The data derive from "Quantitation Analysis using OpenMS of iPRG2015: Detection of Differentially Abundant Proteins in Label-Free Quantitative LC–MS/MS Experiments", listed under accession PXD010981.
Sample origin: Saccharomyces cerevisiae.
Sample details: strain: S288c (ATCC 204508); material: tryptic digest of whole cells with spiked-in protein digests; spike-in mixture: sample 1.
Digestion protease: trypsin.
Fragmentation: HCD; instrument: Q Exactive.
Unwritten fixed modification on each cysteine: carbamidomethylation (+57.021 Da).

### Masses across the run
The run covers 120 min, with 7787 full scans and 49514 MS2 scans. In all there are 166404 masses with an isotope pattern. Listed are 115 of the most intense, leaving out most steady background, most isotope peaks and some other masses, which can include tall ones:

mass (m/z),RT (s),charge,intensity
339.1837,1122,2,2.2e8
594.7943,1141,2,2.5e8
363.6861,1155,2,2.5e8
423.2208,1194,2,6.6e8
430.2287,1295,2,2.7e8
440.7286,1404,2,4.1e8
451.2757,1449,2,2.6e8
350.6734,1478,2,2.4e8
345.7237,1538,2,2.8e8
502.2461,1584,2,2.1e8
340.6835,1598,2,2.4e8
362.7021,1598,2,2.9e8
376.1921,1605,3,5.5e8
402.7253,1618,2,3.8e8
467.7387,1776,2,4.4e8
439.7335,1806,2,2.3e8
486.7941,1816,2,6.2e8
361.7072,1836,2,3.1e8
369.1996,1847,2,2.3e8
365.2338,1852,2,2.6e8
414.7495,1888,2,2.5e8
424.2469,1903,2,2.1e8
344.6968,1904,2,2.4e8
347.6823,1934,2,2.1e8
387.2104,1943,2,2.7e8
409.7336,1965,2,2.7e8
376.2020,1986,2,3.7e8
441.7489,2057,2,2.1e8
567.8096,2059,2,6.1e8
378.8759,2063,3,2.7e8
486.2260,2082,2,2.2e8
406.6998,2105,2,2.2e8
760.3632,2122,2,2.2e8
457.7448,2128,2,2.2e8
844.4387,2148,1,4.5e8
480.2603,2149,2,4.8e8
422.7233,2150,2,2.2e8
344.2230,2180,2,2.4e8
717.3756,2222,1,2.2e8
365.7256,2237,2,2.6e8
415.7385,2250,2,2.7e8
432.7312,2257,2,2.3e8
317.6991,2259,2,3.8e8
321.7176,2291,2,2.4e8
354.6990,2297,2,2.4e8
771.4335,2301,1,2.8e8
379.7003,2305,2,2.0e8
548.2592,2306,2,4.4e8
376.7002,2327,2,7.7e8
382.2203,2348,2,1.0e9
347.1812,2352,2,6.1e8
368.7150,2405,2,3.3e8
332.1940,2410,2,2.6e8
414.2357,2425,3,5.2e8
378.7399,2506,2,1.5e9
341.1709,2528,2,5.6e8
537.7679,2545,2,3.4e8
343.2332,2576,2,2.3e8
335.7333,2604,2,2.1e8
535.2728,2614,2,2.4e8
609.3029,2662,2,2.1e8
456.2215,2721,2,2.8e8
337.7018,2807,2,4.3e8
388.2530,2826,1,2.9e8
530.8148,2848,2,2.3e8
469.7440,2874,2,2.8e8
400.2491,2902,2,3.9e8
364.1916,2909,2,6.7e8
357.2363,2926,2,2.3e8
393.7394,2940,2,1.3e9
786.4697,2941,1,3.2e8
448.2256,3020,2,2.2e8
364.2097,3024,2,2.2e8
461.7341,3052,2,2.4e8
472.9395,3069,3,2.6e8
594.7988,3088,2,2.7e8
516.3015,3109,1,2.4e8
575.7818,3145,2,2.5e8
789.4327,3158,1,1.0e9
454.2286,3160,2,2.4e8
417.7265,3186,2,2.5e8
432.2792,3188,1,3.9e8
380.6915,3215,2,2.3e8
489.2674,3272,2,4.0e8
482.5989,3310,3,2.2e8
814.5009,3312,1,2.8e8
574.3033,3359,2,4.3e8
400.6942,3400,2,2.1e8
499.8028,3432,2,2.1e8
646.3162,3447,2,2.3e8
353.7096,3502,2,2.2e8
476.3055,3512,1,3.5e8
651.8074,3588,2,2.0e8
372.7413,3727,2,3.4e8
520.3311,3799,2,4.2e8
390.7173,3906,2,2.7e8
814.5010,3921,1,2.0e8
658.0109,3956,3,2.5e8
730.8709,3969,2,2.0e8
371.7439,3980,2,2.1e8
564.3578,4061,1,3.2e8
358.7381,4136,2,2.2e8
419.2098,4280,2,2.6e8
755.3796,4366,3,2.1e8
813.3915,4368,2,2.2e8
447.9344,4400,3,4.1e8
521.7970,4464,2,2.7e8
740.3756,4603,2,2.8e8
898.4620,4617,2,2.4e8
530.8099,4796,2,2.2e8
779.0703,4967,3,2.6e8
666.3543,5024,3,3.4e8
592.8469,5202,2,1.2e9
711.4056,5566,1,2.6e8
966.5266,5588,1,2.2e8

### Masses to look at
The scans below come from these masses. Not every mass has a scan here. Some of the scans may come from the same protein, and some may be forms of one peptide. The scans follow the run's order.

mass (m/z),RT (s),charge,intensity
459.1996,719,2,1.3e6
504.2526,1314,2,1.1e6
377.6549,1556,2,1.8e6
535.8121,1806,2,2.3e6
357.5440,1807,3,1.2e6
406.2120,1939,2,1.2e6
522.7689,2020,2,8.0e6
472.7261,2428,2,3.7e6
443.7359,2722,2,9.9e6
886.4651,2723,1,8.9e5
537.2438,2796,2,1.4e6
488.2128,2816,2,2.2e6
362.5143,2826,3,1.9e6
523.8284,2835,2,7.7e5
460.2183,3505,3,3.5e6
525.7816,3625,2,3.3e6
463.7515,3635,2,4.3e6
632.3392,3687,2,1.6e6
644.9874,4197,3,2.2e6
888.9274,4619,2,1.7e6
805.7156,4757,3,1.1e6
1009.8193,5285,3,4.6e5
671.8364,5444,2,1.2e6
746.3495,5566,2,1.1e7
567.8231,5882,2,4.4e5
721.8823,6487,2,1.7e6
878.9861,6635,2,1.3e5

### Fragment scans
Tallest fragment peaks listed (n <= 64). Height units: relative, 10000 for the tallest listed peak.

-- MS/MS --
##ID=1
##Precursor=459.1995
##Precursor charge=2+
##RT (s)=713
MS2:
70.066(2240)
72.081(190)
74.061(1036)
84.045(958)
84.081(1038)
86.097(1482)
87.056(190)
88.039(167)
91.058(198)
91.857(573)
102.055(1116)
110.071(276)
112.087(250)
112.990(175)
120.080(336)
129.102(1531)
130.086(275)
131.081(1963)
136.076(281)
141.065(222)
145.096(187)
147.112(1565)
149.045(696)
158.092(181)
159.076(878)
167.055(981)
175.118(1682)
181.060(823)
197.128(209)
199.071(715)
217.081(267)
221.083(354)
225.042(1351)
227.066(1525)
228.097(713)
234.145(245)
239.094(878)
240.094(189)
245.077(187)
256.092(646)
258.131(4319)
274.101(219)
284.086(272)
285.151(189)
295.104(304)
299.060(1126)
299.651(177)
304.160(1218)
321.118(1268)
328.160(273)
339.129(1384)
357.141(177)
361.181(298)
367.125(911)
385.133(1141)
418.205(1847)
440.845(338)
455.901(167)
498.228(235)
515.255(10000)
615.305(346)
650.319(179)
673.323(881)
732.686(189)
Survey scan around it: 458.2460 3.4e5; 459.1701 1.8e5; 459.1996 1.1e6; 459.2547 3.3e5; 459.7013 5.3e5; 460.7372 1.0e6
Labelled peaks:
175.118  y1
304.160  y2
361.181  y3
418.205  y4
515.255  y5
258.131  y5²⁺
673.323  y7
245.077  b2
158.092  y1-NH3
498.228  y5-NH3
299.651  y6-H2O²⁺
328.160  y7-H2O²⁺
227.066  b2-H2O
284.086  b3-H2O
385.133  b4-H2O
102.055  a1
217.081  a2
274.101  a3
131.081  int(GT-CO)
141.065  int(GT-H2O)
159.076  int(GT)
70.066  imm P
74.061  imm T
84.045  imm E-H2O
88.039  imm D
112.087  imm R-NH3
Top hit: EDGTPGGER [almost certain]
Source protein: Glutamine--tRNA ligase (GLN4, P13188)

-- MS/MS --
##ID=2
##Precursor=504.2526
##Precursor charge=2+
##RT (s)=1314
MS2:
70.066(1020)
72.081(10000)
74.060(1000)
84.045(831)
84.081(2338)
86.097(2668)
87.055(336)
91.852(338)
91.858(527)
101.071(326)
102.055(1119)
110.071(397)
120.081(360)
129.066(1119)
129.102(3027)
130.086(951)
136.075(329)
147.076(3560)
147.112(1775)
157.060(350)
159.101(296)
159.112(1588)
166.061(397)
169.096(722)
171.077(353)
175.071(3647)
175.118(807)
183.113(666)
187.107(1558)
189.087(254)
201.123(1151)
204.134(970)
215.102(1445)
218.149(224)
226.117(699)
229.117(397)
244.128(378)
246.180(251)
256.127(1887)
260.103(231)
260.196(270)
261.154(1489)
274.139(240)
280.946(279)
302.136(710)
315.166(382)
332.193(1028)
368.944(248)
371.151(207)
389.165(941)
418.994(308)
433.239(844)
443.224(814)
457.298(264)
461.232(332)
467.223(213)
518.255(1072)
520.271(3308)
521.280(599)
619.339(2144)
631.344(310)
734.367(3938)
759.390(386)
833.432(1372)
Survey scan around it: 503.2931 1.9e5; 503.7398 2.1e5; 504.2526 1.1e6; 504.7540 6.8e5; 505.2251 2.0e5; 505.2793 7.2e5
Labelled peaks:
147.112  y1
261.154  y2
332.193  y3
433.239  y4
520.271  y5
619.339  y6
734.367  y7
833.432  y8
175.071  b2
274.139  b3
389.165  b4
129.102  y1-H2O
130.086  y1-NH3
244.128  y2-NH3
315.166  y3-NH3
157.060  b2-H2O
256.127  b3-H2O
371.151  b4-H2O
147.076  a2
159.112  int(SV-CO)
169.096  int(SV-H2O)
171.077  int(ST-H2O)
187.107  int(SV)
189.087  int(ST)
215.102  int(VD)
302.136  int(SVD)
72.081  imm V
74.060  imm T
84.081  imm K-NH3
87.055  imm N
Top hit: SSVDVSTANK [almost certain]
Source protein: U3 small nucleolar RNA-associated protein 7 (UTP7, P40055)

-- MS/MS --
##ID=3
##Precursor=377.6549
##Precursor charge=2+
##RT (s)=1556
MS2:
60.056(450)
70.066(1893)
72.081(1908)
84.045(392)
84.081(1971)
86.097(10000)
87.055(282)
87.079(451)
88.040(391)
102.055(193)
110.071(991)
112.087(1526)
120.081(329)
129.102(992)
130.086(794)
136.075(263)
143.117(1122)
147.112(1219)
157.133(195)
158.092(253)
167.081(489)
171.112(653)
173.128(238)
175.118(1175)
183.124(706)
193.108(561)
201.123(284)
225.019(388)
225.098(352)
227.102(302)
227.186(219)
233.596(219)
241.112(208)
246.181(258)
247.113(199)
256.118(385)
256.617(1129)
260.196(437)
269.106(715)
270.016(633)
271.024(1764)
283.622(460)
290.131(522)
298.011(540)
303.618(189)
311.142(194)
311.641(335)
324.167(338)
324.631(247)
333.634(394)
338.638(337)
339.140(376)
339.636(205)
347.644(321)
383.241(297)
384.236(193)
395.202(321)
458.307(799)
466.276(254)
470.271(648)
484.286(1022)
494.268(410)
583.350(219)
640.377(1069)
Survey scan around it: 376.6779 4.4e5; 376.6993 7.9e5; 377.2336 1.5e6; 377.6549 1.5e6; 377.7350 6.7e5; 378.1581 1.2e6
Labelled peaks: nothing assigned
Top hit: no reliable match

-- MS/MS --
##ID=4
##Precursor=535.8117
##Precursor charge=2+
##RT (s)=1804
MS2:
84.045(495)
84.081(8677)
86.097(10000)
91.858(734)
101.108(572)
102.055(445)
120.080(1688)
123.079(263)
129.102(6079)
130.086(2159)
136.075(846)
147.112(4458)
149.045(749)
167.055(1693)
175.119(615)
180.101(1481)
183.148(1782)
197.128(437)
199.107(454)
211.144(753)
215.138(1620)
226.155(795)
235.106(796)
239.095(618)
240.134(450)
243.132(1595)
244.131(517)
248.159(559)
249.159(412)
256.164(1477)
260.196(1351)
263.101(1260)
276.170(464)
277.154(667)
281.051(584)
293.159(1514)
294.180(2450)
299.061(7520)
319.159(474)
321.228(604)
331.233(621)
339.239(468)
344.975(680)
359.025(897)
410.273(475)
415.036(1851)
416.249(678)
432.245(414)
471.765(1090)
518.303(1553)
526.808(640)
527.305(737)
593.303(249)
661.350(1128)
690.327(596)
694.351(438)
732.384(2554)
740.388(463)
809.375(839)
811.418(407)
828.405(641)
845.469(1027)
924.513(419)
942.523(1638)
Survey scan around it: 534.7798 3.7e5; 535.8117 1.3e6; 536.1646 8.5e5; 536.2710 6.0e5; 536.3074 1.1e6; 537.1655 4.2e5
Labelled peaks:
147.112  y1
260.196  y2
331.233  y3
661.350  y7
732.384  y8
845.469  y9
942.523  y10
471.765  y10²⁺
226.155  b2
339.239  b3
410.273  b4
740.388  b8
924.513  b10
129.102  y1-H2O
130.086  y1-NH3
321.228  b3-H2O
101.108  a1
526.808  p-H2O²⁺
84.081  imm K-NH3
86.097  imm L/I
527.305  p-H2O²⁺ 13C
Top hit: KPIAGASDALK [almost certain]
Source protein: Mitochondrial hydrolase YKR070W (YKR070W, P36151)

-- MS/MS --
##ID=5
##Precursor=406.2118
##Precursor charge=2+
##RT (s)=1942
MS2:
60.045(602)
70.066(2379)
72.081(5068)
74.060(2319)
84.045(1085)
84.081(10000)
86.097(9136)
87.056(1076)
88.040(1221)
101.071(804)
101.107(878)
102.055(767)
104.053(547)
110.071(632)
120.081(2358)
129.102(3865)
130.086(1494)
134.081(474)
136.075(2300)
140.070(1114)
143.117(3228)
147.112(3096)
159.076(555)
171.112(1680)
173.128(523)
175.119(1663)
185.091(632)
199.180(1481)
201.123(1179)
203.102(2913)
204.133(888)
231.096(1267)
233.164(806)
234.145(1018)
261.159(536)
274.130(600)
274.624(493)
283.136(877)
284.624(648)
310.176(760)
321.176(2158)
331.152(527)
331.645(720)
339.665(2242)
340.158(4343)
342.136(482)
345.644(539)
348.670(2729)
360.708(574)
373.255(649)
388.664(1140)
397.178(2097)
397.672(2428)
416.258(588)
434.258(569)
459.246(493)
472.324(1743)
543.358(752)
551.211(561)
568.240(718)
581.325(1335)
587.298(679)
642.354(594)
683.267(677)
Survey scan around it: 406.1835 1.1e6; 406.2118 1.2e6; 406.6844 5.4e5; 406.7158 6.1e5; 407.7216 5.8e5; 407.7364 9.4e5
Labelled peaks:
147.112  y1
234.145  y2
321.176  y3
434.258  y4
581.325  y5
231.096  b2
129.102  y1-H2O
130.086  y1-NH3
74.060  a1
203.102  a2
60.045  imm S
84.045  imm E-H2O
84.081  imm K-NH3
86.097  imm L/I
101.107  imm K
102.055  imm E
120.081  imm F
Top hit: TEFISSK [almost certain]
Source protein: Mitochondrial hydrolase YKR070W (YKR070W, P36151)

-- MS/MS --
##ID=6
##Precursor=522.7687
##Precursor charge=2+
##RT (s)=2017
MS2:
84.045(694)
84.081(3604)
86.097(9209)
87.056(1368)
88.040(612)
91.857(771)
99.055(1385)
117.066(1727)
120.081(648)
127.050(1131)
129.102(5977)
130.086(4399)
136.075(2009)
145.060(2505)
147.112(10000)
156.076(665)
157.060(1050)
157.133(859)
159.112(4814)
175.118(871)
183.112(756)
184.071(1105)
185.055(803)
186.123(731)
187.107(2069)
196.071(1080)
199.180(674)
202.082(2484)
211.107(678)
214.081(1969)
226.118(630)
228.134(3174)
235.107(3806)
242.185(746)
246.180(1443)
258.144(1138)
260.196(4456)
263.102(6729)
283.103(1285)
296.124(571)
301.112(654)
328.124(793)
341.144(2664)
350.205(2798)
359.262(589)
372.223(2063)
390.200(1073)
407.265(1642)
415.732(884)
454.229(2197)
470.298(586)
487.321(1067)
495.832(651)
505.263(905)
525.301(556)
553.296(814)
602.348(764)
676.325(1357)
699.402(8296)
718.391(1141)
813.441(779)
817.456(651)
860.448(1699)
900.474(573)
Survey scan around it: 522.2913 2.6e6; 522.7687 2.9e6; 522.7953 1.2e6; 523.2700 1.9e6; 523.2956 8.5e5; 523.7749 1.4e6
Labelled peaks:
147.112  y1
246.180  y2
359.262  y3
487.321  y4
602.348  y5
699.402  y6
350.205  y6²⁺
813.441  y7
900.474  y8
145.060  b2
129.102  y1-H2O
130.086  y1-NH3
470.298  y4-NH3
127.050  b2-H2O
214.081  b3-H2O
328.124  b4-H2O
117.066  a2
341.144  int(PDQ)
454.229  int(PDQL)
553.296  int(PDQLV)
84.045  imm Q-NH3
84.081  imm K-NH3
86.097  imm L/I
87.056  imm N
88.040  imm D
Top hit: GSSNPDQLVK [almost certain]
Source protein: Casein kinase II subunit alpha' (CKA2, P19454)

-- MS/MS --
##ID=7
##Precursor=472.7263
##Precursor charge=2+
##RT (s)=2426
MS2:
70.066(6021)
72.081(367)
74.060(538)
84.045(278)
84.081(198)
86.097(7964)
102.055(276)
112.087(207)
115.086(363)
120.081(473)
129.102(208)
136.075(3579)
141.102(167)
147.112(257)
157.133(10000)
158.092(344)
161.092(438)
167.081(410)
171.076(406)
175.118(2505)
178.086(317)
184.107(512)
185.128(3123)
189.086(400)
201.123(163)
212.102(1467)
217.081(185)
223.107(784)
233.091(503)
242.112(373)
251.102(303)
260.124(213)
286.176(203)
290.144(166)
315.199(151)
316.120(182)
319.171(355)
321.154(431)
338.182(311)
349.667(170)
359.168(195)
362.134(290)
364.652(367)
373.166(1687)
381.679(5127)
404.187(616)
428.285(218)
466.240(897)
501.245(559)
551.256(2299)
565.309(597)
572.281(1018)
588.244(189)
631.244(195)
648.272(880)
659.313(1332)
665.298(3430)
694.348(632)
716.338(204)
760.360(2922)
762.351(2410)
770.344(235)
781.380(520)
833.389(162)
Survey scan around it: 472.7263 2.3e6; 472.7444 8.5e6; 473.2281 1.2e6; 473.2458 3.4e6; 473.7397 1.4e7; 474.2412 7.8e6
Labelled peaks:
175.118  y1
319.171  y3
466.240  y4
565.309  y5
694.348  y6
781.380  y7
251.102  b2
158.092  y1-NH3
233.091  b2-H2O
362.134  b3-H2O
223.107  a2
72.081  imm V
84.045  imm E-H2O
102.055  imm E
112.087  imm R-NH3
120.081  imm F
136.075  imm Y
Top hit: YSEVFSGR [almost certain]
Source protein: Casein kinase II subunit alpha' (CKA2, P19454)

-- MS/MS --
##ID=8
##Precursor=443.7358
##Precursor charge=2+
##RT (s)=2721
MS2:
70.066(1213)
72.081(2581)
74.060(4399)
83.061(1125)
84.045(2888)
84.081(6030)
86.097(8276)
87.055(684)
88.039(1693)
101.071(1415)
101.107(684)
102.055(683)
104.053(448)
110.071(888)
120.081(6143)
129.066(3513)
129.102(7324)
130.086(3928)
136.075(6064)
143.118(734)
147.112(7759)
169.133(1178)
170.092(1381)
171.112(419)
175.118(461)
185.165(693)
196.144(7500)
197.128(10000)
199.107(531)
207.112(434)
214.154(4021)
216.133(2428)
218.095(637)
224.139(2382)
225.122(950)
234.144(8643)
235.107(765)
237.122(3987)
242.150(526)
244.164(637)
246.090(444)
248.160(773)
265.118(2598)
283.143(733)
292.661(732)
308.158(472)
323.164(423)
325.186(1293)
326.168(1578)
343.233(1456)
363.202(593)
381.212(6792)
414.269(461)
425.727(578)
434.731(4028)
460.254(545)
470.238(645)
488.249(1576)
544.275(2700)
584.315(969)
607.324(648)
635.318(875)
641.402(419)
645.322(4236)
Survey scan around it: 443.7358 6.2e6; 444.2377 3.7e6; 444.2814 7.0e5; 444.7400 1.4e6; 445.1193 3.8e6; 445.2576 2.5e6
Labelled peaks:
147.112  y1
234.144  y2
381.212  y3
544.275  y4
645.322  y5
323.164  y5²⁺
242.150  b2
129.102  y1-H2O
130.086  y1-NH3
216.133  y2-H2O
363.202  y3-H2O
224.139  b2-H2O
225.122  b2-NH3
325.186  b3-H2O
326.168  b3-NH3
488.249  b4-H2O
635.318  b5-H2O
101.071  a1
214.154  a2
434.731  p-H2O²⁺
207.112  int(FS-CO)
235.107  int(FS)
237.122  int(TY-CO)
265.118  int(TY)
74.060  imm T
84.045  imm Q-NH3
84.081  imm K-NH3
86.097  imm L/I
101.107  imm K
120.081  imm F
136.075  imm Y
Top hit: QITYFSK [almost certain]
Source protein: Low molecular weight phosphotyrosine protein phosphatase (LTP1, P40347)

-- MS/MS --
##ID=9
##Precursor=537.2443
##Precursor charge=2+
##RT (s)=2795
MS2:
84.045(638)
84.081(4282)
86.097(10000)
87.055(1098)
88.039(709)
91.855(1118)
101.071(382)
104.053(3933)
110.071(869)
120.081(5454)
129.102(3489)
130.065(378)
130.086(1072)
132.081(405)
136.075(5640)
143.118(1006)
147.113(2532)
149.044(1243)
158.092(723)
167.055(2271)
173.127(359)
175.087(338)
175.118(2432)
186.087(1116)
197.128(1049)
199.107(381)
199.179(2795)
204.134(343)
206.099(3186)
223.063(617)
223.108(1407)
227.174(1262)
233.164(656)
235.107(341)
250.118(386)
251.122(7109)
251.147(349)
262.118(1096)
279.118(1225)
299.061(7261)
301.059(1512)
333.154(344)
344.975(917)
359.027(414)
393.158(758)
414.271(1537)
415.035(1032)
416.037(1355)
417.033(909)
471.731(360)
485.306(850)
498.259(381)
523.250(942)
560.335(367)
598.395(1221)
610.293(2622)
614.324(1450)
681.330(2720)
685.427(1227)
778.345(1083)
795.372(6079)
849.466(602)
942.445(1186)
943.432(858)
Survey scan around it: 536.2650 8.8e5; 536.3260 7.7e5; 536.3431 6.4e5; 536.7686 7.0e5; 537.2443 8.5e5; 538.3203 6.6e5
Labelled peaks:
175.118  y1
610.293  y5
681.330  y6
795.372  y7
942.445  y8
279.118  b2
393.158  b3
158.092  y1-NH3
778.345  y7-NH3
251.122  a2
333.154  int(FNA)
87.055  imm N
104.053  imm M
120.081  imm F
136.075  imm Y
Top hit: MFNASNYAR [almost certain]
Source protein: Oligomycin resistance ATP-dependent permease YOR1 (YOR1, P53049)

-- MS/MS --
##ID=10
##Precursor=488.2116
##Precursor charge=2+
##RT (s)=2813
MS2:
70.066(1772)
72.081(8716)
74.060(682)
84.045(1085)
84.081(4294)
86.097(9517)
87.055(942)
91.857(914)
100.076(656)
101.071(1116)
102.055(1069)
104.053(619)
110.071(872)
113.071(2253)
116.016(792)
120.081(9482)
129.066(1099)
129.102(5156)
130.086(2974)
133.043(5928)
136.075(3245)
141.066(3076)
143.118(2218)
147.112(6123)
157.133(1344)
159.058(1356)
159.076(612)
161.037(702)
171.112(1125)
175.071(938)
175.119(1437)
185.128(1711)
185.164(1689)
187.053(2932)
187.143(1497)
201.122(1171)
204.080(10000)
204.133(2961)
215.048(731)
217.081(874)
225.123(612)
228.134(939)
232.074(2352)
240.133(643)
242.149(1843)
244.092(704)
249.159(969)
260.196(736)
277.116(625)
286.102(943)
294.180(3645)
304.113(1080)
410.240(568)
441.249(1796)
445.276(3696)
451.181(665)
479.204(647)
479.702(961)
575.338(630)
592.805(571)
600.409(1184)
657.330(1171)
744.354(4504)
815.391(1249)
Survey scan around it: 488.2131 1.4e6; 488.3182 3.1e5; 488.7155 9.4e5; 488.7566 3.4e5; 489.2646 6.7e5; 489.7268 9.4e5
Labelled peaks:
147.112  y1
294.180  y2
441.249  y3
744.354  y6
815.391  y7
232.074  b2
129.102  y1-H2O
130.086  y1-NH3
133.043  a1
204.080  a2
479.204  p-H2O²⁺
479.702  p-NH3²⁺
286.102  int(SSE-H2O)
304.113  int(SSE)
451.181  int(SSEF)
84.045  imm E-H2O
84.081  imm K-NH3
102.055  imm E
120.081  imm F
Top hit: CASSEFFK [highly likely]
Source protein: Enolase 2 (ENO2, P00925) (or a close relative)

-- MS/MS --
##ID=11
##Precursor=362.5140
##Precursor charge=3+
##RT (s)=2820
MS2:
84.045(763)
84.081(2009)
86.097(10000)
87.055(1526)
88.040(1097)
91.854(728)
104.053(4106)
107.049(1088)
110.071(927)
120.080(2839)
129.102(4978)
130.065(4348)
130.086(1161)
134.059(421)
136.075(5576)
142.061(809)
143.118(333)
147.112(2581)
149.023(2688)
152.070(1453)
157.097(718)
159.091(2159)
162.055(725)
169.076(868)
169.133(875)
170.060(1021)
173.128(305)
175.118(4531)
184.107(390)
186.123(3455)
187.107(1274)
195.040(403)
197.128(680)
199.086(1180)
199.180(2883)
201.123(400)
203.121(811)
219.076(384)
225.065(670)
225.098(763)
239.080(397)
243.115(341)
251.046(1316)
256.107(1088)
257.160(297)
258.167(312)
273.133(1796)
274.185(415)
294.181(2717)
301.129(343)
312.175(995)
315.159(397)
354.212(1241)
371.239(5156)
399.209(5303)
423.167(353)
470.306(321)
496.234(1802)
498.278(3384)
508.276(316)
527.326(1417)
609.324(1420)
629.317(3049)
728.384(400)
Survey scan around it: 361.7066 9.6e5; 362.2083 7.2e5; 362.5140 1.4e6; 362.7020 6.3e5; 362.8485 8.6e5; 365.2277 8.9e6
Labelled peaks:
175.118  y1
312.175  y2
399.209  y3
498.278  y4
629.317  y5
315.159  y5²⁺
728.384  y6
301.129  b2
87.055  a1
273.133  a2
104.053  imm M
110.071  imm H
159.091  imm W
Top hit: NWGVMVSHR [almost certain]
Source protein: Enolase 2 (ENO2, P00925)

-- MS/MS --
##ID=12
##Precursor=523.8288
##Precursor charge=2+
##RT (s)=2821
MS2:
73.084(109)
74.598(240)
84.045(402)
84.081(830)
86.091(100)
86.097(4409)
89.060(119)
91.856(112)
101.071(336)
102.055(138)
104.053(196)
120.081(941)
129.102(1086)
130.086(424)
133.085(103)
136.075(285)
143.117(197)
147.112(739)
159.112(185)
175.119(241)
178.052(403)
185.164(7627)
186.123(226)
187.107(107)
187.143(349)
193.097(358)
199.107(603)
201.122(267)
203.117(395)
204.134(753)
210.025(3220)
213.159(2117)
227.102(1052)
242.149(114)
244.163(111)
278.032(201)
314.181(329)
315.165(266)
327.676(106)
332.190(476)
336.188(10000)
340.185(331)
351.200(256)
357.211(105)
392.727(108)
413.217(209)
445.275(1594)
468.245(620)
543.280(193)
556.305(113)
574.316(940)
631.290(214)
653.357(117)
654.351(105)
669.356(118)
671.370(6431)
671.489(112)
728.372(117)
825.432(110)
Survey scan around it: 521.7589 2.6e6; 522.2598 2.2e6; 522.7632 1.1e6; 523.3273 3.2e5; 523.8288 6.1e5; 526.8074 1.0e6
Labelled peaks: nothing assigned
Top hit: none found

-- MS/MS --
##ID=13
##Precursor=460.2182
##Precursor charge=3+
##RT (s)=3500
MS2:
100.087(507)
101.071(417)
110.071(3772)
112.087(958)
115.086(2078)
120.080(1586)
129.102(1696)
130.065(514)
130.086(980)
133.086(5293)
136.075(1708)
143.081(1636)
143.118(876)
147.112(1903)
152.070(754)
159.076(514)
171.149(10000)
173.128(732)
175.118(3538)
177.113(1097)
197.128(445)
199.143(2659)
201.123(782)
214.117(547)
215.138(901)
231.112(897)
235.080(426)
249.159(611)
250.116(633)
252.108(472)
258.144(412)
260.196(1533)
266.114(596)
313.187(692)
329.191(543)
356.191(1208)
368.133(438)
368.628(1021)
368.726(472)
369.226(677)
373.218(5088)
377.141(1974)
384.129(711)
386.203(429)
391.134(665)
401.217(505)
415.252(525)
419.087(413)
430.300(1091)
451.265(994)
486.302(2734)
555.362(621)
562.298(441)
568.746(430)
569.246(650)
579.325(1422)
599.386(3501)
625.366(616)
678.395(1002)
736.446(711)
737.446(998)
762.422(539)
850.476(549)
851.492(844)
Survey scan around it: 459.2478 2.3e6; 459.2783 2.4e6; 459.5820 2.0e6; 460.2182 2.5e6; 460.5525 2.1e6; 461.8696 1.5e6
Labelled peaks: nothing assigned
Top hit: unassigned

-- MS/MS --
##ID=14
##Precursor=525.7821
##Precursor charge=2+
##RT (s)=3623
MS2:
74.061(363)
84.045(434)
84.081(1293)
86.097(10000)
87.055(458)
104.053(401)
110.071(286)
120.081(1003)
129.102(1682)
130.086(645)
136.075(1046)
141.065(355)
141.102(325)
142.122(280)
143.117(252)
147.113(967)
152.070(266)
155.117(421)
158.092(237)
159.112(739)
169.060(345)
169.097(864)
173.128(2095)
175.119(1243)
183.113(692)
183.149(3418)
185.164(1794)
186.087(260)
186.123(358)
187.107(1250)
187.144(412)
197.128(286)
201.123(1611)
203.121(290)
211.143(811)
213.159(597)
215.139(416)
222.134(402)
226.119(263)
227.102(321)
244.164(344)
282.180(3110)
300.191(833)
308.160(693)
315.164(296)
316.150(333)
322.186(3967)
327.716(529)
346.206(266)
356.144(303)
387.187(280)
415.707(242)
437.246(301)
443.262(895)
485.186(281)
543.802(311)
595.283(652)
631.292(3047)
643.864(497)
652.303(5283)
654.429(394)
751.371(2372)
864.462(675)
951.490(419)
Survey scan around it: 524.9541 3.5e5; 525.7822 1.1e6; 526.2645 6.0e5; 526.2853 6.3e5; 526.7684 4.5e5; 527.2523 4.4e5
Labelled peaks:
175.119  y1
322.186  y2
595.283  y5
652.303  y6
751.371  y7
864.462  y8
951.490  y9
187.107  b2
300.191  b3
158.092  y1-NH3
169.097  b2-H2O
282.180  b3-H2O
159.112  a2
173.128  int(SL-CO)
183.113  int(SL-H2O)
185.164  int(LV-CO)
201.123  int(SL)
213.159  int(LV)
315.164  int(VGGT)
74.061  imm T
86.097  imm L/I
120.081  imm F
Top hit: VSLVGGTDFR [almost certain]
Source protein: ATP-dependent RNA helicase MSS116, mitochondrial (MSS116, P15424)

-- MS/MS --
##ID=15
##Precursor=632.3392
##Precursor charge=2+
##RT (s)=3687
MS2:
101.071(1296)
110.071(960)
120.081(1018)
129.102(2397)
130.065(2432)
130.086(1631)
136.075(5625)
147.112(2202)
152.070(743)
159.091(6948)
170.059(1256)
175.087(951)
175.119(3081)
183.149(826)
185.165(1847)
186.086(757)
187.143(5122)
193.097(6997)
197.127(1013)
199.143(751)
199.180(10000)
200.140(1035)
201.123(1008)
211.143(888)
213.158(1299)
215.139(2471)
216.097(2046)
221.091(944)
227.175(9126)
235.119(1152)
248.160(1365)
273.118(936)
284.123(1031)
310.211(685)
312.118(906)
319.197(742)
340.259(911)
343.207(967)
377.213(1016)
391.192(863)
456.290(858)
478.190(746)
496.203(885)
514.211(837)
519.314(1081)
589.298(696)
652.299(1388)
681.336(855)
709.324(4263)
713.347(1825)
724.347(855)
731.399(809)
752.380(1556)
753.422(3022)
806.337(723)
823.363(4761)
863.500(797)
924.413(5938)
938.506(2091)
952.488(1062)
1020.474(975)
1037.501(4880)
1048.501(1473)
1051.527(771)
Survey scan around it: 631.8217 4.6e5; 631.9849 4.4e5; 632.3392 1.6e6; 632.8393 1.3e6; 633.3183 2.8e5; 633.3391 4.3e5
Labelled peaks:
175.119  y1
391.192  y3
652.299  y6
709.324  y7
823.363  y8
924.413  y9
1037.501  y10
227.175  b2
340.259  b3
806.337  y8-NH3
1020.474  y10-NH3
199.180  a2
273.118  int(TNG)
120.081  imm F
Top hit: ILLTNGGGFSER [almost certain]
Source protein: Mitochondrial hydrolase YKR070W (YKR070W, P36151)

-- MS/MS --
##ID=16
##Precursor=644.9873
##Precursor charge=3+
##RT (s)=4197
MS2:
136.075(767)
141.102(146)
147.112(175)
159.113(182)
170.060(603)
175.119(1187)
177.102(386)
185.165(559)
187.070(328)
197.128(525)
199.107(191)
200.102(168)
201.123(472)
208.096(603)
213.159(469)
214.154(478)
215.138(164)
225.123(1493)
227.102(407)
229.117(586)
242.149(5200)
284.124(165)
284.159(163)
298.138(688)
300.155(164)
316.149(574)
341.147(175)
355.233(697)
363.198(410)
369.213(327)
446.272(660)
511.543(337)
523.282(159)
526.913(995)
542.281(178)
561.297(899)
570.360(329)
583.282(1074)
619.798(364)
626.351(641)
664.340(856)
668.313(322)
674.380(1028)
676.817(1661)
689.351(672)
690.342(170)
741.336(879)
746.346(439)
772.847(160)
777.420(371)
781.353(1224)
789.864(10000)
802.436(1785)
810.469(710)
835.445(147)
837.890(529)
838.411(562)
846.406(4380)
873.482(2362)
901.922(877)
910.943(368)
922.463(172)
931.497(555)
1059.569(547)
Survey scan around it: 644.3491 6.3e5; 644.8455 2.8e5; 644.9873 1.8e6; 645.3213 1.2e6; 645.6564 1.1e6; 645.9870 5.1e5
Labelled peaks:
175.119  y1
619.798  y9²⁺
676.817  y10²⁺
741.336  y11²⁺
789.864  y12²⁺
526.913  y12³⁺
846.406  y13²⁺
242.149  b2
355.233  b3
542.281  y4-NH3
689.351  y5-NH3
802.436  y6-NH3
781.353  y12-NH3²⁺
837.890  y13-NH3²⁺
901.922  y14-NH3²⁺
225.123  b2-NH3
214.154  a2
185.165  int(VI-CO)
199.107  int(PE-CO)
213.159  int(VI)
227.102  int(PE)
341.147  int(PEN)
Top hit: LQLPENCCVIFNNRR [highly likely]
Source protein: Probable oxidoreductase AIM17 (AIM17, P23180)

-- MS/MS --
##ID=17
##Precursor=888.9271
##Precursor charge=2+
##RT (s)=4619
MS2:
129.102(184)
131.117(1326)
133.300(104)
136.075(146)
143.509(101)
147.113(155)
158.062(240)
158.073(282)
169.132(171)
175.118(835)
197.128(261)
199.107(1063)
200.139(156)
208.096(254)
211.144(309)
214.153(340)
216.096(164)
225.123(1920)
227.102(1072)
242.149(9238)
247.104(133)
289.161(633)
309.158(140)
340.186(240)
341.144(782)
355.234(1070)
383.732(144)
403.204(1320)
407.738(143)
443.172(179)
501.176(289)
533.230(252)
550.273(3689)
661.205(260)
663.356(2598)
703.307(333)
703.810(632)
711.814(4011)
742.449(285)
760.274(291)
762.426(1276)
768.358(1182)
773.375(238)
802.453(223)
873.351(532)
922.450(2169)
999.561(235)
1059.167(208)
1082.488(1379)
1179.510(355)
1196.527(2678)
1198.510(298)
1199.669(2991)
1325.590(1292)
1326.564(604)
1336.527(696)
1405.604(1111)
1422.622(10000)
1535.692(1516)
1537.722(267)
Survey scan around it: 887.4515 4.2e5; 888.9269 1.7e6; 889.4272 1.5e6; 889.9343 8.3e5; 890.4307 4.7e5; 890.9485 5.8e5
Compared with scan 16, the neutral mass is about 156.10 Da lighter. Shared peaks include that scan's b2, b3 and y1. Moved by the same mass, divided by the ion's charge: scan 16's y12²⁺ to 711.814 (y11²⁺ here), y13²⁺ to 768.358 (y12²⁺ here).
Labelled peaks:
175.118  y1
289.161  y2
403.204  y3
550.273  y4
663.356  y5
762.426  y6
922.450  y7
1082.488  y8
1196.527  y9
1422.622  y11
711.814  y11²⁺
1535.692  y12
768.358  y12²⁺
242.149  b2
355.234  b3
533.230  y8-NH3²⁺
1179.510  y9-NH3
1405.604  y11-NH3
703.307  y11-NH3²⁺
225.123  b2-NH3
214.153  a2
199.107  int(PE-CO)
211.144  int(LP)
227.102  int(PE)
340.186  int(LPE)
341.144  int(PEN)
501.176  int(PENC)
661.205  int(PENCC)
760.274  int(PENCCV)
Top hit: LQLPENCCVIFNNR [almost certain]
Source protein: Probable oxidoreductase AIM17 (AIM17, P23180)

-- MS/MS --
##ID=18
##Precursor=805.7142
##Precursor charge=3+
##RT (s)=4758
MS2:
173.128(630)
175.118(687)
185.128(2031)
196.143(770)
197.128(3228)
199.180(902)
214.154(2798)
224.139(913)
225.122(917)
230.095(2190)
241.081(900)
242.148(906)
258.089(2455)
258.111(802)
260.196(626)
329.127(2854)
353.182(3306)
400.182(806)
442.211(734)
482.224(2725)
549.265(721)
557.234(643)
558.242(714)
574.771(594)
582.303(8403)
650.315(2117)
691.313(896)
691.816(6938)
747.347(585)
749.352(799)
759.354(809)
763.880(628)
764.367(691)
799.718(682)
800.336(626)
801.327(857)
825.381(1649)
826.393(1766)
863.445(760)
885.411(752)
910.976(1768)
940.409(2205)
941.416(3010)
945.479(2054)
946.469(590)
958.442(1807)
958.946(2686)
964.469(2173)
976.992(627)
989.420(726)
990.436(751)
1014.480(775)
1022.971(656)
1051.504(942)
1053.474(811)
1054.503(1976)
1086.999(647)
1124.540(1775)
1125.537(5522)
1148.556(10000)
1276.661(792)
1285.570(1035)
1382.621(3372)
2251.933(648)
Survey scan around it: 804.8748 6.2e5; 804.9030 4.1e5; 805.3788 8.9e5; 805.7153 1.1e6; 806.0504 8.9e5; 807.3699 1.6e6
Labelled peaks: nothing assigned
Top hit: unknown

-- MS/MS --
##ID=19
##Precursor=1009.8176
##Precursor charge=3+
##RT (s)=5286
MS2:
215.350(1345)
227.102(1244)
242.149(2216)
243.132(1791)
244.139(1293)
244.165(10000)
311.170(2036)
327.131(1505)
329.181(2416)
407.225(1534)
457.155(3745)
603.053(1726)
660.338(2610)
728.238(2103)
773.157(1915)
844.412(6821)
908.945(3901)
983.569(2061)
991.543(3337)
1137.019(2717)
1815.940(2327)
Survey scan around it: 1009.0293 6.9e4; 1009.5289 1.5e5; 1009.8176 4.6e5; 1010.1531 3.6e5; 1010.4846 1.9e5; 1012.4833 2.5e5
Labelled peaks:
244.165  y2
660.338  y6
844.412  y8
908.945  y16²⁺
1137.019  y20²⁺
242.149  b2
329.181  b3
311.170  b3-H2O
227.102  int(PE)
243.132  int(LE)
457.155  int(PEDD)
Top hit: LQSLLEAPEDDPN(+0.98)QMIEMKPSPGFDPK [more likely than not] / LQSLLEAPEDDPNQ(+0.98)MIEMKPSPGFDPK [less likely] / LQSLLEAPEDDPNQMIEMKPSPGFDPK selected as M+1 [less likely]
The extra dalton could be deamidation or an isotope peak.
Source protein: Oligomycin resistance ATP-dependent permease YOR1 (YOR1, P53049)

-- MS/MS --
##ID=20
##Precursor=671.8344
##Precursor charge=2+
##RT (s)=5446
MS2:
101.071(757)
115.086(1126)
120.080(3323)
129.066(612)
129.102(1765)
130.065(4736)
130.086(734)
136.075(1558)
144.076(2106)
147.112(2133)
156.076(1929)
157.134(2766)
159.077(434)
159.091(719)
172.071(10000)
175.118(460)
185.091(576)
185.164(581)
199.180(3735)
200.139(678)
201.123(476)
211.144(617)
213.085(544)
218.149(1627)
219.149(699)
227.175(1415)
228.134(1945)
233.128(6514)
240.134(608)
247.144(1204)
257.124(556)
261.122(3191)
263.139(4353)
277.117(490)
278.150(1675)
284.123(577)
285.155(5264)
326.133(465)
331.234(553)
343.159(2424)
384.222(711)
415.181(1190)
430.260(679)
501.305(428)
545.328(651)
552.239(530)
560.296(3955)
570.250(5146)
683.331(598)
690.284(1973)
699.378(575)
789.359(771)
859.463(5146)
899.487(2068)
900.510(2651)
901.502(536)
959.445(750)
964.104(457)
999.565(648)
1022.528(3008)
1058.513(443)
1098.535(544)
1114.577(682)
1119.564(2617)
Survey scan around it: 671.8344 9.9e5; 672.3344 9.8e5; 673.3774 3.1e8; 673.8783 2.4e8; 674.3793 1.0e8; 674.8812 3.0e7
Labelled peaks: nothing assigned
Top hit: not identified

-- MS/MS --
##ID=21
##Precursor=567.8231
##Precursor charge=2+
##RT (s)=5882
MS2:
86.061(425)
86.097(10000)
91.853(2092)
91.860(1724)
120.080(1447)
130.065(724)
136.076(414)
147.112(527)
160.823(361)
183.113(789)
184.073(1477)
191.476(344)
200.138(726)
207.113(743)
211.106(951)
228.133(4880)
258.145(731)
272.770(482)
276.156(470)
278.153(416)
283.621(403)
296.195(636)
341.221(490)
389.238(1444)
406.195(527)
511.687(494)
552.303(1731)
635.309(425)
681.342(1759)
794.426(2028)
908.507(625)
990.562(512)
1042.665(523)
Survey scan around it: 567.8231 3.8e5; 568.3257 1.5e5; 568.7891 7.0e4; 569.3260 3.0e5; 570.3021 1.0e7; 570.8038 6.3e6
Labelled peaks:
147.112  y1
276.156  y2
389.238  y3
552.303  y4
681.342  y5
794.426  y6
228.133  b2
341.221  b3
258.145  y2-H2O
211.106  b2-NH3
200.138  a2
406.195  int(LEY)
86.097  imm L/I
136.076  imm Y
Top hit: LNILEYLEK [almost certain]
Source protein: Origin recognition complex subunit 4 (ORC4, P54791)

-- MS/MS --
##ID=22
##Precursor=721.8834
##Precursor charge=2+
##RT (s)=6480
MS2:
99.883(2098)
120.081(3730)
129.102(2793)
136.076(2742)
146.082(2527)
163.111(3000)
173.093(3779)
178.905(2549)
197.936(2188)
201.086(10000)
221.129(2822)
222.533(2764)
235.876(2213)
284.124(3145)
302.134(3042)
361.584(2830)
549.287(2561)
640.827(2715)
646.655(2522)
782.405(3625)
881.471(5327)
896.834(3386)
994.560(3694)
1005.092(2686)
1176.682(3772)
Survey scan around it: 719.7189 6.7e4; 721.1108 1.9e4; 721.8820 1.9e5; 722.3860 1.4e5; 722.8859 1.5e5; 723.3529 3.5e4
Labelled peaks:
782.405  y6
881.471  y7
994.560  y8
201.086  b2
302.134  b3
129.102  y1-H2O
284.124  b3-H2O
173.093  a2
120.081  imm F
136.076  imm Y
Top hit: AETFLVDYLMLK [highly likely]
Source protein: Malate dehydrogenase, peroxisomal (MDH3, P32419)

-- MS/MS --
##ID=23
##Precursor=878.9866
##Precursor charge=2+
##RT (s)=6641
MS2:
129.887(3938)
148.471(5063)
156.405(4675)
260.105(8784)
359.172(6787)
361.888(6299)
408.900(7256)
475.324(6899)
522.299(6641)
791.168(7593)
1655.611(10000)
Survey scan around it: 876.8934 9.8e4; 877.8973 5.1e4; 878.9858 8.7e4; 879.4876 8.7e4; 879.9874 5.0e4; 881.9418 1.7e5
Labelled peaks:
522.299  y4
260.105  b2
359.172  b3
Top hit: VCVVGPATPLLQEVFK [about even]
Source protein: NEDD8-activating enzyme E1 regulatory subunit (ULA1, Q12059), if the peptide is right

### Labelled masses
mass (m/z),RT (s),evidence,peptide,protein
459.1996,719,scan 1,EDGTPGGER,GLN4
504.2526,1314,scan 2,SSVDVSTANK,UTP7
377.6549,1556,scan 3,unassigned,-
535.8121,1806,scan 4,KPIAGASDALK,YKR070W
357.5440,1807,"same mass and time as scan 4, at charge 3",KPIAGASDALK,YKR070W
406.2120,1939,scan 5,TEFISSK,YKR070W
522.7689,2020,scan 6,GSSNPDQLVK,CKA2
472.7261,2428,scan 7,YSEVFSGR,CKA2
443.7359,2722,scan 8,QITYFSK,LTP1
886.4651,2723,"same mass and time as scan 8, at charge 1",QITYFSK,LTP1
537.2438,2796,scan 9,MFNASNYAR,YOR1
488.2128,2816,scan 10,CASSEFFK,ENO2 (or a close relative)
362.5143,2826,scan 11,NWGVMVSHR,ENO2
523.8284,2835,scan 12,unassigned,-
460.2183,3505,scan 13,unassigned,-
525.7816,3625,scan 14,VSLVGGTDFR,MSS116
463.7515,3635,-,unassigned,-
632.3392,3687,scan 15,ILLTNGGGFSER,YKR070W
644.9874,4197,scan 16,LQLPENCCVIFNNRR,AIM17
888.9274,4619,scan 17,LQLPENCCVIFNNR,AIM17
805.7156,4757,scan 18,unassigned,-
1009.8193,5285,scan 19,LQSLLEAPEDDPN(+0.98)QMIEMKPSPGFDPK (uncertain),YOR1
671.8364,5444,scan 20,unassigned,-
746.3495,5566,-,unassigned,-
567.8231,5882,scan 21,LNILEYLEK,ORC4
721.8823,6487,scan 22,AETFLVDYLMLK,MDH3
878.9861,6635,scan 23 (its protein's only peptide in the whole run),VCVVGPATPLLQEVFK (uncertain),"ULA1, if the peptide is right (rests on one peptide)"

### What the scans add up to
- Scans 4, 5 and 15: 3 peptides of Mitochondrial hydrolase YKR070W (YKR070W, P36151). These scans cover residues 29-39, 49-60 and 63-69 of its 352 residues.
- Scans 6 and 7: 2 peptides of Casein kinase II subunit alpha' (CKA2, P19454). These scans cover residues 61-68 and 246-255 of its 339 residues.
- Scans 9 and 19: 2 peptides of Oligomycin resistance ATP-dependent permease YOR1 (YOR1, P53049). These scans cover residues 293-301 and 501-527 of its 1477 residues.
- Scans 10 and 11: 2 peptides of Enolase 2 (ENO2, P00925). These scans cover residues 248-255 and 367-375 of its 437 residues. 1 of the peptides could also come from a close relative.
- Scans 16 and 17: 2 peptides of Probable oxidoreductase AIM17 (AIM17, P23180). These scans cover residues 411-425 of its 465 residues.